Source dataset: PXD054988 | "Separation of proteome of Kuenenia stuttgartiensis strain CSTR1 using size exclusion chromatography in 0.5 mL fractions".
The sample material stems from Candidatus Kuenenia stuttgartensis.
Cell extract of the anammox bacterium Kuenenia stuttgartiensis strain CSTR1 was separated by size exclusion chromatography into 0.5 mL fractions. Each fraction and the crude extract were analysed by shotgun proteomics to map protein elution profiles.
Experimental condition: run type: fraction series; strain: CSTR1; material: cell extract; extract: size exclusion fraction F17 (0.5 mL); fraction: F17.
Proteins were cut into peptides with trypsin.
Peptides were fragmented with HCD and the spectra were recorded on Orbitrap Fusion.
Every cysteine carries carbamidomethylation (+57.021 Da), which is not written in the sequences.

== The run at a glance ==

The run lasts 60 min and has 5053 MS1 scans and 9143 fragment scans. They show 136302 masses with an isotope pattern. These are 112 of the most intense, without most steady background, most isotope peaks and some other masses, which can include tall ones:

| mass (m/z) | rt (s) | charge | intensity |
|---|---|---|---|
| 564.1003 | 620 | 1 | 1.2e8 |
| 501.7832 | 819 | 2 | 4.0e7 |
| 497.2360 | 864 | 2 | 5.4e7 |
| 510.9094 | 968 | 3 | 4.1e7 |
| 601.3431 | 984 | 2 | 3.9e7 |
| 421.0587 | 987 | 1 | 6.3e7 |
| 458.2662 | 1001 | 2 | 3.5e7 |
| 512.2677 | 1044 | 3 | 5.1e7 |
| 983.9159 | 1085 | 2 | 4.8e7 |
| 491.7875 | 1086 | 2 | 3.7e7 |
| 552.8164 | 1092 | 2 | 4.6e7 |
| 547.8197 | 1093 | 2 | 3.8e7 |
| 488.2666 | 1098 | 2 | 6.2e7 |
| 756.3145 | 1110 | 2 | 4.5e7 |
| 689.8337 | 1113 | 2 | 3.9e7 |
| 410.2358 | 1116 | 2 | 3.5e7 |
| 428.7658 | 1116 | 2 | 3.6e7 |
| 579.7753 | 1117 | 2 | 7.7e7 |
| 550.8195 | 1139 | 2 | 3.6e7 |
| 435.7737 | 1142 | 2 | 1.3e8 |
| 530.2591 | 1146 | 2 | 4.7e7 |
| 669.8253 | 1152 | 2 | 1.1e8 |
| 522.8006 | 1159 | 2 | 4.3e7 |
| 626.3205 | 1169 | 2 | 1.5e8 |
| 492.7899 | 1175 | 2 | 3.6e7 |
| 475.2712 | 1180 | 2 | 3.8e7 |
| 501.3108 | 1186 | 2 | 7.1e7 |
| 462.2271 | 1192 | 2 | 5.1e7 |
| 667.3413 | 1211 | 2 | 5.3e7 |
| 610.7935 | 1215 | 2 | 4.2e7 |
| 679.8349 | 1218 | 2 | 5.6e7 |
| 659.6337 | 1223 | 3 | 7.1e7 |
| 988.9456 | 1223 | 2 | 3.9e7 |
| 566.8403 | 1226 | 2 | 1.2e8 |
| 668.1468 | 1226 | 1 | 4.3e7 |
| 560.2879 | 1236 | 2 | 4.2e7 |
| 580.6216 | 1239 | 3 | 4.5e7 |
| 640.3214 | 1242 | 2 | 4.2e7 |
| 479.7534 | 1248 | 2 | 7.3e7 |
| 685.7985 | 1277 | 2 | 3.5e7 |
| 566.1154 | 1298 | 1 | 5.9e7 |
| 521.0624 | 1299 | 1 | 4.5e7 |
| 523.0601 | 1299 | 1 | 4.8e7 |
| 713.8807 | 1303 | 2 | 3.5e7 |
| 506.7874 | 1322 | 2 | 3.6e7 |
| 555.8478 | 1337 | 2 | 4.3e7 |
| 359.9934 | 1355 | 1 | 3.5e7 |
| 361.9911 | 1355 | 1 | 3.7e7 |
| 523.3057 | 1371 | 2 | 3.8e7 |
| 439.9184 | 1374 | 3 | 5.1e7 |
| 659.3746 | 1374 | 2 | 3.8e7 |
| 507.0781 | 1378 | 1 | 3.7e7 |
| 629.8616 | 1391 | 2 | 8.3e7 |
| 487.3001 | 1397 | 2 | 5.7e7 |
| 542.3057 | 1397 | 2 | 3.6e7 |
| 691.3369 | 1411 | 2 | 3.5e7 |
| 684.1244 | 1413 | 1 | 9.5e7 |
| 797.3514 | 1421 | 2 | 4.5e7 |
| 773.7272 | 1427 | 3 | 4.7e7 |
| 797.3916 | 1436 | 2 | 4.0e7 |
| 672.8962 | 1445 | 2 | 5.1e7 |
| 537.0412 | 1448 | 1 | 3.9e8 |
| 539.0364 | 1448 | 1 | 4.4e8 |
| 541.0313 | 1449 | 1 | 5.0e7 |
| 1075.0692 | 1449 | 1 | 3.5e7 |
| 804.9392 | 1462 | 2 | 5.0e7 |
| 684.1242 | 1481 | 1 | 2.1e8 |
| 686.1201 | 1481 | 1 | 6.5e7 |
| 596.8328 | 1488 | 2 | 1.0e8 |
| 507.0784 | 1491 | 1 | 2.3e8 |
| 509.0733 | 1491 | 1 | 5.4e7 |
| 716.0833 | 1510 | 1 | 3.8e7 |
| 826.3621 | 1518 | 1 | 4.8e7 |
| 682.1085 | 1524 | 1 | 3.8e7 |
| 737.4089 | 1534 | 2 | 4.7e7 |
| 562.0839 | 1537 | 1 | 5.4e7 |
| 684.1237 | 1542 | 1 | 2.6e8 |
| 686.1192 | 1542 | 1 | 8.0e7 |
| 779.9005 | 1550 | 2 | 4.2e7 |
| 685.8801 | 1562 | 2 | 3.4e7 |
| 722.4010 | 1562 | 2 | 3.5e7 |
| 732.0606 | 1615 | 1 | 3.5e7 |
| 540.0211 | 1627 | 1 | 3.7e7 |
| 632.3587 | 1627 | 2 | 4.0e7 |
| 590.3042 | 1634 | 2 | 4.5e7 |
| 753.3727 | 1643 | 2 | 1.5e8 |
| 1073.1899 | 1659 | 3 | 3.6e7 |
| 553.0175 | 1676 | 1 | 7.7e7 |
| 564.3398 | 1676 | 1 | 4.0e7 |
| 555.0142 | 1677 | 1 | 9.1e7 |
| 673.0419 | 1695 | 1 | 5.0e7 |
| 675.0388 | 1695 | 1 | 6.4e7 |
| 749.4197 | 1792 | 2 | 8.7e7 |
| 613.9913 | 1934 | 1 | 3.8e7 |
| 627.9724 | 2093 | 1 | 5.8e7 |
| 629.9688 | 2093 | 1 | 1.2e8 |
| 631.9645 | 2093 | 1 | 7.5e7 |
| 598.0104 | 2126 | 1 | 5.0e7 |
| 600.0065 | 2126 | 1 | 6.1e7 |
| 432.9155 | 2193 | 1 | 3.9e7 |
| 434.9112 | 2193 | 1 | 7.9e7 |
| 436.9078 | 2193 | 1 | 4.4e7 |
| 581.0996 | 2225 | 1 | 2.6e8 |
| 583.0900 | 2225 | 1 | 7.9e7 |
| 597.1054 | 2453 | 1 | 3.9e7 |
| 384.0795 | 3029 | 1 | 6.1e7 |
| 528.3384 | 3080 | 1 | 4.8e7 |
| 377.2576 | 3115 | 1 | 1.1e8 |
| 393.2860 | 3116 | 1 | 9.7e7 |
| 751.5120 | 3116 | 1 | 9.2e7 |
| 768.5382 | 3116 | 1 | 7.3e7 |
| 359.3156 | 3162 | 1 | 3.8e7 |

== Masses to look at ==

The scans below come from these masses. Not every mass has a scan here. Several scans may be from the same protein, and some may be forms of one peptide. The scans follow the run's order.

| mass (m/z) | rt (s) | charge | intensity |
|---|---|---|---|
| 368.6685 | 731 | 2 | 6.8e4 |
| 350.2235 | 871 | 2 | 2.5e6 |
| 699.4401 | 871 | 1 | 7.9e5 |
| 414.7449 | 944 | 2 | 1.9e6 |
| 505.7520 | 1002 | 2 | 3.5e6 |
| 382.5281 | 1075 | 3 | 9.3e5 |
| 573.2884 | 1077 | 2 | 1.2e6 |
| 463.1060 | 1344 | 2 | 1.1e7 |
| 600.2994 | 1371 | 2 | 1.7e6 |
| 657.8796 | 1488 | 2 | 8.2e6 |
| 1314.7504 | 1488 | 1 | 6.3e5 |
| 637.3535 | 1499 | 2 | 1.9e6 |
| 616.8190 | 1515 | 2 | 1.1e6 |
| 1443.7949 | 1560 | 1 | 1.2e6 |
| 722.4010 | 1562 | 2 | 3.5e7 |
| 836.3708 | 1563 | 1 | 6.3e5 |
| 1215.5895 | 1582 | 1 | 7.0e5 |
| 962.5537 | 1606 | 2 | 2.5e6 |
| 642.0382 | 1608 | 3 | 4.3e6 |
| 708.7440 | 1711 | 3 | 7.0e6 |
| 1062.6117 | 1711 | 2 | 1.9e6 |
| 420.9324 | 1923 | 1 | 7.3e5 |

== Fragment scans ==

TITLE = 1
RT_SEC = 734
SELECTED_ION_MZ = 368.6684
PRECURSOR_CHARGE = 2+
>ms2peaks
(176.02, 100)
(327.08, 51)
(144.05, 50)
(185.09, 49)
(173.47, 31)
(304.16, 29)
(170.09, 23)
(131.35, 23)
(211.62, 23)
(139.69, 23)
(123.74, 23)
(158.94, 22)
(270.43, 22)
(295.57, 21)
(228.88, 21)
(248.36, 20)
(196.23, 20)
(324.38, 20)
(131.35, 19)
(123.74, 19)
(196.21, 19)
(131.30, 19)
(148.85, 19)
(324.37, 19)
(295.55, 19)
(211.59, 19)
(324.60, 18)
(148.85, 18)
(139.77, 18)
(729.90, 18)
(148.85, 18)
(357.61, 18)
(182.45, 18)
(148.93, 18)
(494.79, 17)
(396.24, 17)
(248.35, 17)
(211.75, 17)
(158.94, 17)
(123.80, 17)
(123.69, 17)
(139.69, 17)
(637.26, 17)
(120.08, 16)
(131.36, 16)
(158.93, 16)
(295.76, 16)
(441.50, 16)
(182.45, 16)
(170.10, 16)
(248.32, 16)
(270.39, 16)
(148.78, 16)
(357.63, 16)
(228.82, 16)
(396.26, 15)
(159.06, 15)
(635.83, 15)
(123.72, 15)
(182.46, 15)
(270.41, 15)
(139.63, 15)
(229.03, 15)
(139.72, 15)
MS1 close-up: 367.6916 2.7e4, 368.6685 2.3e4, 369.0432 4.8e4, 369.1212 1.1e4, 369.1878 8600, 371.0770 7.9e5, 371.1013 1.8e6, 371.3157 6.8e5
Identified fragments: -
Plausible peptides: not identified

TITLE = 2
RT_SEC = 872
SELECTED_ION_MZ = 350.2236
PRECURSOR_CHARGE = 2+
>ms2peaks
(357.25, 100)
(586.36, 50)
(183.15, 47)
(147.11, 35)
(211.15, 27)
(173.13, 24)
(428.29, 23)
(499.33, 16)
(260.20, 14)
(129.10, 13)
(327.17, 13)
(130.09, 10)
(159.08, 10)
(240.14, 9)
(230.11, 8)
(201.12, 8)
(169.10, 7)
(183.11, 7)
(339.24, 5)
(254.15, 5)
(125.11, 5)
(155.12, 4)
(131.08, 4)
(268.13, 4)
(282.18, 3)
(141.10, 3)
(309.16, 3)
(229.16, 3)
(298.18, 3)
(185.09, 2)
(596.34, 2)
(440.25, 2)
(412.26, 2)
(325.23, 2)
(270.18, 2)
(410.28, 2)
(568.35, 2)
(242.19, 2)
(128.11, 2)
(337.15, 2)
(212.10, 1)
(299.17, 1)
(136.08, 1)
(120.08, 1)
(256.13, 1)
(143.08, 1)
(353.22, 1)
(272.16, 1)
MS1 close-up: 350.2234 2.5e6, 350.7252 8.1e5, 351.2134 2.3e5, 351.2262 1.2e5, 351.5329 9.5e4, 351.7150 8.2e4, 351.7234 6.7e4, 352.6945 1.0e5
Identified fragments:
ion	m/z
y1	147.11
y2	260.20
y3	357.25
y4	428.29
y5	499.33
y6	586.36
b2	201.12
b3	272.16
b5	440.25
y1-H2O	129.10
y1-NH3	130.09
y2-H2O	242.19
y3-H2O	339.24
y4-H2O	410.28
y6-H2O	568.35
b2-H2O	183.11
b3-H2O	254.15
a2	173.13
a5	412.26
internal SA-CO	131.08
internal AP-CO	141.10
internal AA	143.08
internal SA	159.08
internal AP	169.10
internal PI-CO	183.15
internal PI	211.15
internal SAA-H2O	212.10
internal SAA	230.11
internal AAP	240.14
internal API	282.18
internal SAAP	327.17
internal AAPI	353.22
Plausible peptides:
1. LSAAPIK (0.99)
Source protein: Ribose-phosphate pyrophosphokinase (PrsA, Q1Q7H2, Kuenenia stuttgartiensis)

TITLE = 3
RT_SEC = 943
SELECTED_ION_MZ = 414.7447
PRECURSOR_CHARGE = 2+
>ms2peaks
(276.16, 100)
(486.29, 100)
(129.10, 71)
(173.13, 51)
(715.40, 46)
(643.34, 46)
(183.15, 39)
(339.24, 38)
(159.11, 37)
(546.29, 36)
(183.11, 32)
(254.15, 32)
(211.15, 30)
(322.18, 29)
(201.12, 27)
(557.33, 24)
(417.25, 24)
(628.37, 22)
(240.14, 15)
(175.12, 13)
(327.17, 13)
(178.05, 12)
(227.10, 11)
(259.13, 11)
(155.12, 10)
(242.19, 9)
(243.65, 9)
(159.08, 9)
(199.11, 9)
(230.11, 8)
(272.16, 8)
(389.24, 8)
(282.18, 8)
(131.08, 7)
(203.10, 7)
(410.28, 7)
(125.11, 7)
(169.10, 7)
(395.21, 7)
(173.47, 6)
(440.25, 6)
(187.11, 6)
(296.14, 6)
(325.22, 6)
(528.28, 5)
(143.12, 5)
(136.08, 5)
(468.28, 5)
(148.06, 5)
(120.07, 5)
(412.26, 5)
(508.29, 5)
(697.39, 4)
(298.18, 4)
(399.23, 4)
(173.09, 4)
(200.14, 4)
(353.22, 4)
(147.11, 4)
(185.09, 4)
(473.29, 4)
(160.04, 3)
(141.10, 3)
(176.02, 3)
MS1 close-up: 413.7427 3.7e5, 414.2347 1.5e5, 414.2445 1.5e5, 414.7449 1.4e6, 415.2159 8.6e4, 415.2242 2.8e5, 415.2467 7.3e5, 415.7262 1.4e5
Against scan 2, this peptide measures about 129.04 Da heavier. The peaks in common include that scan's b2, b3 and b5. Moved by the same mass: scan 2's y1 to 276.16 (y2 here), y2 to 389.24 (y3 here), y3 to 486.29 (y4 here), y4 to 557.33 (y5 here), y5 to 628.37 (y6 here).
Identified fragments:
ion	m/z
y1	148.06
y2	276.16
y3	389.24
y4	486.29
y4^2	243.65
y5	557.33
y6	628.37
y7	715.40
b2	201.12
b3	272.16
b5	440.25
y2-NH3	259.13
y4-H2O	468.28
y7-H2O	697.39
b2-H2O	183.11
b3-H2O	254.15
a2	173.13
a5	412.26
internal SA-CO	131.08
internal AP-CO	141.10
internal SA	159.08
internal AP	169.10
internal PI-CO	183.15
internal PI	211.15
internal SAA	230.11
internal AAP	240.14
internal IK	242.19
internal API	282.18
internal SAAP	327.17
internal PIK	339.24
internal AAPI	353.22
internal APIK	410.28
Plausible peptides:
1. LSAAPIKE (0.99)
Source protein: Ribose-phosphate pyrophosphokinase (PrsA, Q1Q7H2, Kuenenia stuttgartiensis)

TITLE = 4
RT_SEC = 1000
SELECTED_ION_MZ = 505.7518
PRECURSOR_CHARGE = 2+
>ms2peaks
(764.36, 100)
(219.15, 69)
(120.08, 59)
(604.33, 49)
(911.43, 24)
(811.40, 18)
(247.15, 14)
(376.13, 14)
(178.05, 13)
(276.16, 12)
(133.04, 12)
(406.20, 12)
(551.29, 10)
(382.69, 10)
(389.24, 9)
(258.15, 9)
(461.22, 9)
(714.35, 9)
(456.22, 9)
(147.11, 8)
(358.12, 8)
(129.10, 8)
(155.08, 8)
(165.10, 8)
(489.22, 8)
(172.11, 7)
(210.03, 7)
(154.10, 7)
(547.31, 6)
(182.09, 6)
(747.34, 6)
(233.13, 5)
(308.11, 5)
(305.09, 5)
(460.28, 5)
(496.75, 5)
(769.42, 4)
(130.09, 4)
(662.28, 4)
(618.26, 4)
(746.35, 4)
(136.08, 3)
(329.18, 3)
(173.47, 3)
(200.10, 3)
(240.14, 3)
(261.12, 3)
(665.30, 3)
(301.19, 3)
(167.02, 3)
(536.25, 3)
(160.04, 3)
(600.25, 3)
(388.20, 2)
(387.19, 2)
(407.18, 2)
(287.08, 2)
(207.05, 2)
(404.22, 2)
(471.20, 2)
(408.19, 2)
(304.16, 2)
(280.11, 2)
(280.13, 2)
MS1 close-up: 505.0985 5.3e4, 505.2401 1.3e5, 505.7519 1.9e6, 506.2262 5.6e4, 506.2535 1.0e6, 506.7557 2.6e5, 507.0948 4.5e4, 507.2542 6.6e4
Identified fragments:
ion	m/z
y1	147.11
y2	276.16
y3	389.24
y4	460.28
y5	547.31
y6	604.33
y7	764.36
y7^2	382.69
y8	911.43
y8^2	456.22
b2	247.15
b3	407.18
y1-H2O	129.10
y1-NH3	130.09
y2-H2O	258.15
y7-H2O	746.35
y7-NH3	747.34
a2	219.15
p-H2O^2	496.75
internal FC-CO	280.11
internal CGS-H2O	287.08
internal CGS	305.09
internal FC	308.11
internal GSAI	329.18
internal CGSA	376.13
immonium F	120.08
immonium C(cam)	133.04
Plausible peptides:
1. VFCGSAIEK (0.99)
Source protein: Ribose-phosphate pyrophosphokinase (PrsA, Q1Q7H2, Kuenenia stuttgartiensis)

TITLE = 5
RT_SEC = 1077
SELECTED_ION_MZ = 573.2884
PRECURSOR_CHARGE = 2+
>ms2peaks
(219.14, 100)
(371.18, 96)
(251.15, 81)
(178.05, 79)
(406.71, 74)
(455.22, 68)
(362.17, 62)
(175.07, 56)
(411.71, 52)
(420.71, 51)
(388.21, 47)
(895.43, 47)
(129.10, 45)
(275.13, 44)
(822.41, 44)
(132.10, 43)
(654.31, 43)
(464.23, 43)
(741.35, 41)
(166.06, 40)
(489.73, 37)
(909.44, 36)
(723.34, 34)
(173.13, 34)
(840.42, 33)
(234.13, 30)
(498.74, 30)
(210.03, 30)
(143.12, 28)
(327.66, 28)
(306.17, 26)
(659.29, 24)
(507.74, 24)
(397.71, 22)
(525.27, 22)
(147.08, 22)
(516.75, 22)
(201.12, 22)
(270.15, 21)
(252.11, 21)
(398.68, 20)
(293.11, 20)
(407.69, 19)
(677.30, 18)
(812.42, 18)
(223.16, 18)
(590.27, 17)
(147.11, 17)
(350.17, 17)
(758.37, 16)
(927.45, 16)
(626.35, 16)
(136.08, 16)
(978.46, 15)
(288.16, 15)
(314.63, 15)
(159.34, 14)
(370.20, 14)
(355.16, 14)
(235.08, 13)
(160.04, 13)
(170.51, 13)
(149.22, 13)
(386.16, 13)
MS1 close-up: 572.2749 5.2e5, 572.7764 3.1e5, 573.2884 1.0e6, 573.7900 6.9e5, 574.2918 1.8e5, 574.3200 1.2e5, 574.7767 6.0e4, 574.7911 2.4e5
Identified fragments:
ion	m/z
y1	132.10
y2	219.14
y3	306.17
y7	758.37
y8	895.43
y9^2	516.75
b2	251.15
b3	388.21
b4	525.27
b5	654.31
b5^2	327.66
b6	741.35
b6^2	371.18
b7	840.42
b7^2	420.71
b8	927.45
b8^2	464.23
b9^2	507.74
y2-H2O	201.12
y3-H2O	288.16
b3-H2O	370.20
b6-H2O	723.34
b6-H2O^2	362.17
b7-H2O	822.41
b7-H2O^2	411.71
b8-H2O	909.44
b8-H2O^2	455.22
b9-H2O^2	498.74
a2	223.16
a7	812.42
internal SS-CO	147.08
internal SS	175.07
internal HH	275.13
Plausible peptides:
1. IHHHESVSSL (0.99)
Source protein: Ribose-phosphate pyrophosphokinase (PrsA, Q1Q7H2, Kuenenia stuttgartiensis)

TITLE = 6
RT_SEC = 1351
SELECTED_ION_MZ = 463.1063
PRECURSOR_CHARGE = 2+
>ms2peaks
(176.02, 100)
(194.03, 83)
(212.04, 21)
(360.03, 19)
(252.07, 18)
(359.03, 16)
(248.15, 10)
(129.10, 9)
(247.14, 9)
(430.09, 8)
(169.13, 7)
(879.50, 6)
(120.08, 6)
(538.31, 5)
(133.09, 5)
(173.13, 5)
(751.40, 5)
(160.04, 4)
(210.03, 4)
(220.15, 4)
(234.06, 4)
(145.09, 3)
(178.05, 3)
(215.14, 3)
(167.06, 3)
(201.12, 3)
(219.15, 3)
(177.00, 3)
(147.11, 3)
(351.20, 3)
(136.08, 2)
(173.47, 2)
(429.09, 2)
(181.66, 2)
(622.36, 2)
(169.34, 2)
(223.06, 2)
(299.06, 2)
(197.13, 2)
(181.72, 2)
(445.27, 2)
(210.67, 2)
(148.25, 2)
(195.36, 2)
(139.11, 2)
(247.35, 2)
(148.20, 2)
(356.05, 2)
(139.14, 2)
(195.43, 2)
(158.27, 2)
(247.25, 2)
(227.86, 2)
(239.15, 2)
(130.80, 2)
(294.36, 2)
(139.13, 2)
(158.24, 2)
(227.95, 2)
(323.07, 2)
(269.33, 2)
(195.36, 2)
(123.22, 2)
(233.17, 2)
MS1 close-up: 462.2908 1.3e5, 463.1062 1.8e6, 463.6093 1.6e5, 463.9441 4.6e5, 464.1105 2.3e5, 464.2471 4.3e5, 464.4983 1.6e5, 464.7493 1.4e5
Identified fragments: -
Plausible peptides: no confident match

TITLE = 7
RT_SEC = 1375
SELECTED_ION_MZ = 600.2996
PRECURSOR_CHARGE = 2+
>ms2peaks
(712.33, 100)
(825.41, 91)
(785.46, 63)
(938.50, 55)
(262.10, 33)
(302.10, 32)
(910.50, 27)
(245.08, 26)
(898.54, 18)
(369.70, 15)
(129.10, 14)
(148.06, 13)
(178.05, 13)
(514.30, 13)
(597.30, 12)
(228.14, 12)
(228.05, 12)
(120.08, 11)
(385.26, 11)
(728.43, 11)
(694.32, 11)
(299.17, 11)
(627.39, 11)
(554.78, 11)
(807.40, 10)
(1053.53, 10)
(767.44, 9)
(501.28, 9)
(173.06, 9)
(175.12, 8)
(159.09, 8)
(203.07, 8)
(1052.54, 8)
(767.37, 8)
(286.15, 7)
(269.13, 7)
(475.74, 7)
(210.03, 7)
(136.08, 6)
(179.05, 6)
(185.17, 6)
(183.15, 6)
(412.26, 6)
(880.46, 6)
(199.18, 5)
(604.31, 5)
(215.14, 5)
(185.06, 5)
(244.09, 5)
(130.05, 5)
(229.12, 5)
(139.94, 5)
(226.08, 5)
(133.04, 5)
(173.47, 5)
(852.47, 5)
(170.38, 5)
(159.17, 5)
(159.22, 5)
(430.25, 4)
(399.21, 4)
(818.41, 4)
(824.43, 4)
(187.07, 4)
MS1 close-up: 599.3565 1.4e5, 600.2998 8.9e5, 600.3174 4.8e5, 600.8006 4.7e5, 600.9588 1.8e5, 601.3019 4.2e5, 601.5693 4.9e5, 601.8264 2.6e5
Identified fragments:
ion	m/z
y1	148.06
y2	262.10
b2	286.15
b5	597.30
b6	712.33
b7	825.41
b8	938.50
b9	1052.54
y1-H2O	130.05
y2-H2O	244.09
y2-NH3	245.08
y9-NH3	1053.53
b2-NH3	269.13
b6-H2O	694.32
b7-H2O	807.40
a8	910.50
internal LN	228.14
internal DI	229.12
Plausible peptides:
1. ERPVDDILNE (0.99)
Source protein: Putative bacteriochlorophyllide d C-8(2)-methyltransferase (KsCSTR_27570, Q1Q0N1, Kuenenia stuttgartiensis)

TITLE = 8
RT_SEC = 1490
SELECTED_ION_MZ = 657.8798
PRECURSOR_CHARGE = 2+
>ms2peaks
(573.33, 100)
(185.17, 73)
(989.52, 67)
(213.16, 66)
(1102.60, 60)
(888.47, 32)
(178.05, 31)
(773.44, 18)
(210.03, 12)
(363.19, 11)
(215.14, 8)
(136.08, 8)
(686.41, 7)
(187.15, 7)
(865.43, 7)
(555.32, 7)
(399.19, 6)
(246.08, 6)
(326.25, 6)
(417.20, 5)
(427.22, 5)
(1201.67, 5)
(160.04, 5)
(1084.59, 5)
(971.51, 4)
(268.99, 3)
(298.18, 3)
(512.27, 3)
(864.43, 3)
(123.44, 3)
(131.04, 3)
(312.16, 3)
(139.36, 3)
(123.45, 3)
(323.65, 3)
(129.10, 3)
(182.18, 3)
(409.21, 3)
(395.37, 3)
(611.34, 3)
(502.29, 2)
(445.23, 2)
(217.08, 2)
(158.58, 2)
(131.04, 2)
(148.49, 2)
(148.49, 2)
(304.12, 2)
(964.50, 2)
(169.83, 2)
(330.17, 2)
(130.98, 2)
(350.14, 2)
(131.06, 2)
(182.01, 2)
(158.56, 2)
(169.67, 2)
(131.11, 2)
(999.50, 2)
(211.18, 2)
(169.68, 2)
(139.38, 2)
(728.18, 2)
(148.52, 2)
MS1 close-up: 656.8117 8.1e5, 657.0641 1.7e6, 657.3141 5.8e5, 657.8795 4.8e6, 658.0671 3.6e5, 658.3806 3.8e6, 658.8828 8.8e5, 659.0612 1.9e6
Identified fragments:
ion	m/z
y3	363.19
y5	573.33
y6	686.41
y7	773.44
y8	888.47
y9	989.52
y10	1102.60
y11	1201.67
b2	213.16
b3	326.25
y1-H2O	129.10
y5-H2O	555.32
y9-H2O	971.51
y10-H2O	1084.59
b6-H2O	611.34
a2	185.17
internal IT-CO	187.15
internal IT	215.14
internal TD	217.08
internal SIP	298.18
internal TDS	304.12
internal ITD-H2O	312.16
internal ITD	330.17
internal ITDS	417.20
internal PLSE	427.22
Plausible peptides:
1. IVITDSIPLSEK (0.99)
Source protein: Ribose-phosphate pyrophosphokinase (PrsA, Q1Q7H2, Kuenenia stuttgartiensis)

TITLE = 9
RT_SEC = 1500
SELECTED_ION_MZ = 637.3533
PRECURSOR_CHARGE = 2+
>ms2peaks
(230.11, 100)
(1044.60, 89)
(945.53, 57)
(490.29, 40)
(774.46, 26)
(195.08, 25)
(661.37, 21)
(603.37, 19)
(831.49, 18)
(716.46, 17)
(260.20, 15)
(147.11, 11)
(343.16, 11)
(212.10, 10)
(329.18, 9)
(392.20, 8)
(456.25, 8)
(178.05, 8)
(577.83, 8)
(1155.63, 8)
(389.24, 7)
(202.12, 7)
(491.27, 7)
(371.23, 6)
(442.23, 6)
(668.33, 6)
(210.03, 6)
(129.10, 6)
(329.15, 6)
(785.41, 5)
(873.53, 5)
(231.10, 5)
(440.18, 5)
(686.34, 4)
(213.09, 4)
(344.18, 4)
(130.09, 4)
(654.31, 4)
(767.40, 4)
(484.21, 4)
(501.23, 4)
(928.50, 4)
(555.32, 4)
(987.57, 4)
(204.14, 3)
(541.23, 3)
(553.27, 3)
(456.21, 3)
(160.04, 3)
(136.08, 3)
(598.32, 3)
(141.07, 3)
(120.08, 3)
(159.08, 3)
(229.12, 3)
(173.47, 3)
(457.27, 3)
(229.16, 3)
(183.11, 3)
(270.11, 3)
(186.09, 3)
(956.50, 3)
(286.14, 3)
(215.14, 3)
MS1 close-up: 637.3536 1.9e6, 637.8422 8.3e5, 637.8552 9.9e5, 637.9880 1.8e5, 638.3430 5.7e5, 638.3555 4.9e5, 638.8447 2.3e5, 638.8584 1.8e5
Identified fragments:
ion	m/z
y1	147.11
y2	260.20
y3	389.24
y4	490.29
y5	603.37
y6	716.46
y7	831.49
y8	945.53
y9	1044.60
b2	230.11
b3	329.18
y1-H2O	129.10
y1-NH3	130.09
y3-H2O	371.23
y8-NH3	928.50
y10-NH3	1155.63
y10-H2O^2	577.83
b2-H2O	212.10
b2-NH3	213.09
b5-NH3	541.23
b6-NH3	654.31
b7-NH3	767.40
a2	202.12
internal IT	215.14
internal DL	229.12
internal TE	231.10
internal VND	329.15
internal NDL	343.16
internal ITE	344.18
internal VNDL	442.23
internal NDLI	456.25
internal LITE	457.27
Plausible peptides:
1. TQVNDLITEIK (0.99)
Source protein: UvrABC system protein B (uvrB, Q1PXY3, Kuenenia stuttgartiensis)

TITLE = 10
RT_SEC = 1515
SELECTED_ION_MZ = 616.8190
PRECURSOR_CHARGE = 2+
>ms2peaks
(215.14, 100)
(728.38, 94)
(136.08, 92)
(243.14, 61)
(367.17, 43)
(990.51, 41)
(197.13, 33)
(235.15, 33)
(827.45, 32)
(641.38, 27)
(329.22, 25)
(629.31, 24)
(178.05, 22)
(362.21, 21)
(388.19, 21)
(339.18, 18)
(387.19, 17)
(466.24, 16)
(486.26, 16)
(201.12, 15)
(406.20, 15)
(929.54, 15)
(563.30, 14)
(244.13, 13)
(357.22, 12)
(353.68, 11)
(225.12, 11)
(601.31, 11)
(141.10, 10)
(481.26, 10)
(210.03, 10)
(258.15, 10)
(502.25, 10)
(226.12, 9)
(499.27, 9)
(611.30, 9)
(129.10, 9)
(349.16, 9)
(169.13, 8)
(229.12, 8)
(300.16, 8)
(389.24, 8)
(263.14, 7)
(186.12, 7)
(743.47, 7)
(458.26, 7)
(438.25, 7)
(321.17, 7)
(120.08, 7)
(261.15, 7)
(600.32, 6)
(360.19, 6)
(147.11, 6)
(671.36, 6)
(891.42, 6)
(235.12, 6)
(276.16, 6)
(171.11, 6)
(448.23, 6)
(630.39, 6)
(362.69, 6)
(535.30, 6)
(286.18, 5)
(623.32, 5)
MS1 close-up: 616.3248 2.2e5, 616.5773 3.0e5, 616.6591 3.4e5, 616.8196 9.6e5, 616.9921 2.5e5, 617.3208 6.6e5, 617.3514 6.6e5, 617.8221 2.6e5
Identified fragments:
ion	m/z
y3	362.21
y4	499.27
y5	600.32
y6	671.36
y7	728.38
y8	827.45
y9	990.51
b2	243.14
b3	406.20
y4-H2O	481.26
b2-H2O	225.12
b3-H2O	388.19
a2	215.14
internal PV-CO	169.13
internal PV	197.13
internal HP	235.12
internal YV-CO	235.15
internal YV	263.14
internal GATH	367.17
immonium F	120.08
immonium Y	136.08
Plausible peptides:
1. EIYVGATHPVF (0.99)
Source protein: Ribose-phosphate pyrophosphokinase (PrsA, Q1Q7H2, Kuenenia stuttgartiensis)

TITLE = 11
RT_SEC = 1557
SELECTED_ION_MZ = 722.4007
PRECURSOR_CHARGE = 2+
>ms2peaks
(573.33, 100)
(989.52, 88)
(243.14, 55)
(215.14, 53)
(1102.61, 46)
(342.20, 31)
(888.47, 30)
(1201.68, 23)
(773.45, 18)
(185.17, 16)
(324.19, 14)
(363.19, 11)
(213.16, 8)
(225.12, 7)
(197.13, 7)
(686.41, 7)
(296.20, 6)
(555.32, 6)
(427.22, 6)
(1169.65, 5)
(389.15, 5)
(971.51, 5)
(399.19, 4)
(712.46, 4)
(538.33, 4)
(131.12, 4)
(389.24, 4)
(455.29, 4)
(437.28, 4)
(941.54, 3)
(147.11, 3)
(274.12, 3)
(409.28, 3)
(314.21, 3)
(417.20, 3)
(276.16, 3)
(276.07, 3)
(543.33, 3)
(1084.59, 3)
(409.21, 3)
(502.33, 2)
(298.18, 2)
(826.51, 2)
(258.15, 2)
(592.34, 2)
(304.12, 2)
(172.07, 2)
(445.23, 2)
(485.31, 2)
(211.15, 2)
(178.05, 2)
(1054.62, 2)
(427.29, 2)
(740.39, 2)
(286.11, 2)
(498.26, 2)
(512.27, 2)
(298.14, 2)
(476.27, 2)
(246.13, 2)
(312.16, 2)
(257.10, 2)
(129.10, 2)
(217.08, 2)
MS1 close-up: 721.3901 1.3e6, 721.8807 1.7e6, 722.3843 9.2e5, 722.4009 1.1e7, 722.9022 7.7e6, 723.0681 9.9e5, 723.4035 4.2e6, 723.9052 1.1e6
Relative to scan 8, the neutral mass is about 129.04 Da heavier. Recurring here: that scan's y3, y5, y6, y7, y8, y9, y10 and y11. Moved by the same mass: that scan's b2 to 342.20 (b3 here), b3 to 455.29 (b4 here).
Identified fragments:
ion	m/z
y1	147.11
y2	276.16
y3	363.19
y4	476.27
y5	573.33
y6	686.41
y7	773.45
y8	888.47
y9	989.52
y10	1102.61
y11	1201.68
b2	243.14
b3	342.20
b4	455.29
y1-H2O	129.10
y2-H2O	258.15
y5-H2O	555.32
y9-H2O	971.51
y10-H2O	1084.59
y11-H2O^2	592.34
b2-H2O	225.12
b3-H2O	324.19
b4-H2O	437.28
b5-H2O	538.33
b7-H2O	740.39
a2	215.14
a3	314.21
a4	427.29
internal IV-CO	185.17
internal IP	211.15
internal IV	213.16
internal TD	217.08
internal TDS-H2O	286.11
internal SIP	298.18
internal TDS	304.12
internal ITDS	417.20
internal PLSE	427.22
Plausible peptides:
1. EIVITDSIPLSEK (0.99)
Source protein: Ribose-phosphate pyrophosphokinase (PrsA, Q1Q7H2, Kuenenia stuttgartiensis)

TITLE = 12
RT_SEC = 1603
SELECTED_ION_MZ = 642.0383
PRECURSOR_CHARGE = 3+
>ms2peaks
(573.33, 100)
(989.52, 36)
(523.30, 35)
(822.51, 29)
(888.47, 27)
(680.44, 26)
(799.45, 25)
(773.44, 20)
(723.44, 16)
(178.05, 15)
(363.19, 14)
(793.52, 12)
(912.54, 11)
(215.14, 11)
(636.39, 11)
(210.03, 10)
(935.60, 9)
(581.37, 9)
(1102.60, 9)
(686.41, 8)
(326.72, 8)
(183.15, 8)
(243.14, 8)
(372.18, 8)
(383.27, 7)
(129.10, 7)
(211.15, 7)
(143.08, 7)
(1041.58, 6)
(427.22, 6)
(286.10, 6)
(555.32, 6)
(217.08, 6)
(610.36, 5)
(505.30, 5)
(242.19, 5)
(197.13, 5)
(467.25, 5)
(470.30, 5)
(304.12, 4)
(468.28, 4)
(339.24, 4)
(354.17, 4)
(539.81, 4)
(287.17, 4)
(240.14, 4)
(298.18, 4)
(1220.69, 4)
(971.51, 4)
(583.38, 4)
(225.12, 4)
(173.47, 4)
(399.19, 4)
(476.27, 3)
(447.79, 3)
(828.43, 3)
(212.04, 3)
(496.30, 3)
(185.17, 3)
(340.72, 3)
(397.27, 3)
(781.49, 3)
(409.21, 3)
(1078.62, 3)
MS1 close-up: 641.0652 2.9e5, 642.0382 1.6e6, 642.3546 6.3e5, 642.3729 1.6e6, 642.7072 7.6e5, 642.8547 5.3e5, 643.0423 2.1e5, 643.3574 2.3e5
Relative to scan 11, this peptide measures about 480.31 Da heavier. Shared peaks include that scan's y3, y4, y5, y6, y7, y8, y9 and y10. Moved by the same mass: that scan's b2 to 723.44 (b7 here), b3 to 822.51 (b8 here), b4 to 935.60 (b9 here).
Identified fragments:
ion	m/z
y3	363.19
y4	476.27
y5	573.33
y5^2	287.17
y6	686.41
y7	773.44
y8	888.47
y9	989.52
y10	1102.60
b2	143.08
b3	240.14
b6	610.36
b7	723.44
b8	822.51
b9	935.60
y1-H2O	129.10
y5-H2O	555.32
y9-H2O	971.51
b12-H2O	1220.69
internal PI-CO	183.15
internal IT-H2O	197.13
internal PI	211.15
internal IT	215.14
internal TD	217.08
internal EI-H2O	225.12
internal IK	242.19
internal EI	243.14
internal TDS-H2O	286.10
internal SIP	298.18
internal TDS	304.12
internal PIK	339.24
internal PLSE	427.22
internal PIKE	468.28
internal KEIV	470.30
internal PIKEI	581.37
internal PIKEIV	680.44
Plausible peptides:
1. AAPIKEIVITDSIPLSEK (0.99)
Source protein: Ribose-phosphate pyrophosphokinase (PrsA, Q1Q7H2, Kuenenia stuttgartiensis)

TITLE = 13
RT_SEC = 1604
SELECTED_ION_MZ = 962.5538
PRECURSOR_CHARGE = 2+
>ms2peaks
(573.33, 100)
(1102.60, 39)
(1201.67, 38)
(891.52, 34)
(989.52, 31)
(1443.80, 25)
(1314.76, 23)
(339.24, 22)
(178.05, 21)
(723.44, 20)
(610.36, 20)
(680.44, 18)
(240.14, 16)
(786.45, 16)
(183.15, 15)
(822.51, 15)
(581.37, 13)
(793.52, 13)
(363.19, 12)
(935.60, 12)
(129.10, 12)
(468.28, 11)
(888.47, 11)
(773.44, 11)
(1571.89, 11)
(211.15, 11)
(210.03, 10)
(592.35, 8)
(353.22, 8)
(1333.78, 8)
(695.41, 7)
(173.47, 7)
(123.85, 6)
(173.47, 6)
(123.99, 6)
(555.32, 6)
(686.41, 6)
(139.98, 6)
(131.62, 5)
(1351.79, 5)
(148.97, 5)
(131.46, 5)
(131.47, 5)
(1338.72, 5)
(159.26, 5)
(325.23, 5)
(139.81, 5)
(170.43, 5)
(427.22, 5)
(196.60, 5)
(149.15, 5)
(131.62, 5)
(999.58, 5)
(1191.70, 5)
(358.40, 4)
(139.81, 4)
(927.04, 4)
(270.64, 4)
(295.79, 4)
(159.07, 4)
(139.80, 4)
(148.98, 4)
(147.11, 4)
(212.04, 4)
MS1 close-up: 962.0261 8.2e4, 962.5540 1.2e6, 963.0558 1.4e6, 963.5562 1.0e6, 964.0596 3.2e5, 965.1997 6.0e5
The same neutral mass as scan 12, in a different charge state and at about the same time. The peaks in common include that scan's b9, y3, y5, y6, y7, y8, y9 and y10.
Identified fragments:
ion	m/z
y1	147.11
y3	363.19
y5	573.33
y6	686.41
y7	773.44
y8	888.47
y9	989.52
y10	1102.60
y11	1201.67
y12	1314.76
y13	1443.80
y14	1571.89
y14^2	786.45
y16^2	891.52
y17^2	927.04
b3	240.14
b4	353.22
b6	610.36
b7	723.44
b8	822.51
b9	935.60
b13	1351.79
y1-H2O	129.10
y5-H2O	555.32
b6-H2O	592.35
b13-H2O	1333.78
a4	325.23
internal PI-CO	183.15
internal PI	211.15
internal PIK	339.24
internal PLSE	427.22
internal PIKE	468.28
internal PIKEI	581.37
internal PIKEIV	680.44
Plausible peptides:
1. AAPIKEIVITDSIPLSEK (0.99)
Source protein: Ribose-phosphate pyrophosphokinase (PrsA, Q1Q7H2, Kuenenia stuttgartiensis)

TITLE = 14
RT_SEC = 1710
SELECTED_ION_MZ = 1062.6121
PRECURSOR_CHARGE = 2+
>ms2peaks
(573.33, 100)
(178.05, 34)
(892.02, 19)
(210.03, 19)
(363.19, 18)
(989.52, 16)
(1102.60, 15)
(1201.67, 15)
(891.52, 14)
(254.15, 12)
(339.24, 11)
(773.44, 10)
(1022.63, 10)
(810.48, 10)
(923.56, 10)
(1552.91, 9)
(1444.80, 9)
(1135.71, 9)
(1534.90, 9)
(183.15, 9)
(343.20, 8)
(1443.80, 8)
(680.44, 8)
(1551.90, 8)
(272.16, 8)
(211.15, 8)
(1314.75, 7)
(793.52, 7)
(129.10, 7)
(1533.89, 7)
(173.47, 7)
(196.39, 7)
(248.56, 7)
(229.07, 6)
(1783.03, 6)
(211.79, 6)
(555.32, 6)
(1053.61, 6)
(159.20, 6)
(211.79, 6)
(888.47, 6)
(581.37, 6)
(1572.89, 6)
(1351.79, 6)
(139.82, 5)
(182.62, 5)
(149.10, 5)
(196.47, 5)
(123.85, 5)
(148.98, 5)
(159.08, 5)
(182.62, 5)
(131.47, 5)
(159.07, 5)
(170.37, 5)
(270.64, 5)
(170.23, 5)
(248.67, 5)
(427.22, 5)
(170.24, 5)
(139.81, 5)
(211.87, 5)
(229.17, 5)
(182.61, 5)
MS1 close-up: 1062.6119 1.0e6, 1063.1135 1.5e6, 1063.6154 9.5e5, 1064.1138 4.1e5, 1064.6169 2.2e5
Relative to scan 12, the neutral mass is about 200.12 Da heavier. The peaks in common include that scan's y3, y5, y7, y8, y9 and y10. Moved by the same mass: that scan's b2 to 343.20 (b4 here), b6 to 810.48 (b8 here), b7 to 923.56 (b9 here), b8 to 1022.63 (b10 here), b9 to 1135.71 (b11 here).
Identified fragments:
ion	m/z
y3	363.19
y5	573.33
y7	773.44
y8	888.47
y9	989.52
y10	1102.60
y11	1201.67
y12	1314.75
y13	1443.80
y16^2	891.52
b3	272.16
b4	343.20
b8	810.48
b9	923.56
b10	1022.63
b11	1135.71
b13	1351.79
b15	1551.90
y1-H2O	129.10
y5-H2O	555.32
b3-H2O	254.15
b15-H2O	1533.89
p-H2O^2	1053.61
internal SA	159.08
internal PI-CO	183.15
internal PI	211.15
internal PIK	339.24
internal PLSE	427.22
internal PIKEI	581.37
internal PIKEIV	680.44
y16^2 13C	892.02
y13 13C	1444.80
b15-H2O 13C	1534.90
b15 13C	1552.91
Plausible peptides:
1. LSAAPIKEIVITDSIPLSEK (0.99)
Source protein: Ribose-phosphate pyrophosphokinase (PrsA, Q1Q7H2, Kuenenia stuttgartiensis)

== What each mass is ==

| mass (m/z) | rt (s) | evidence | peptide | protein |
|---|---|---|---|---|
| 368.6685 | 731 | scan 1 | unlabelled | - |
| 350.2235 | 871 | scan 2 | LSAAPIK | PrsA |
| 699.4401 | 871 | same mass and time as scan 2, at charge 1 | LSAAPIK | PrsA |
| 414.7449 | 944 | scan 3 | LSAAPIKE | PrsA |
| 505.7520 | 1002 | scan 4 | VFCGSAIEK | PrsA |
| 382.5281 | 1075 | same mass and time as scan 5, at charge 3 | IHHHESVSSL | PrsA |
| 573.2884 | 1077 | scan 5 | IHHHESVSSL | PrsA |
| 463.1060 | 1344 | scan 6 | unlabelled | - |
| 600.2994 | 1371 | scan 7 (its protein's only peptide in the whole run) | ERPVDDILNE | Putative bacteriochlorophyllide d C-8(2)-methyltransferase (Q1Q0N1) (rests on one peptide) |
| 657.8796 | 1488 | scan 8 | IVITDSIPLSEK | PrsA |
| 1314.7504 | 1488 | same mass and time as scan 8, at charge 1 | IVITDSIPLSEK | PrsA |
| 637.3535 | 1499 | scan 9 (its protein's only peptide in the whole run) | TQVNDLITEIK | uvrB (rests on one peptide) |
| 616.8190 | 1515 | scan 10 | EIYVGATHPVF | PrsA |
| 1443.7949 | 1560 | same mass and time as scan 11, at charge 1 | EIVITDSIPLSEK | PrsA |
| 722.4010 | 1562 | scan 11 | EIVITDSIPLSEK | PrsA |
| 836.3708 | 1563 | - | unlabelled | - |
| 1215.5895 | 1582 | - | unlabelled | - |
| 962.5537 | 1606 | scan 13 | AAPIKEIVITDSIPLSEK | PrsA |
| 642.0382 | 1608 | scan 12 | AAPIKEIVITDSIPLSEK | PrsA |
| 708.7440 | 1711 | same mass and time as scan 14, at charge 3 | LSAAPIKEIVITDSIPLSEK | PrsA |
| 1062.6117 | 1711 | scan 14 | LSAAPIKEIVITDSIPLSEK | PrsA |
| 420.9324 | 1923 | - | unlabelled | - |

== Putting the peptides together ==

- Scans 2, 3, 4, 5, 8, 10, 11, 12, 13 and 14: 9 peptides of Ribose-phosphate pyrophosphokinase (PrsA, Q1Q7H2, Kuenenia stuttgartiensis). These scans cover residues 250-287 and 311-320 of its 322 residues.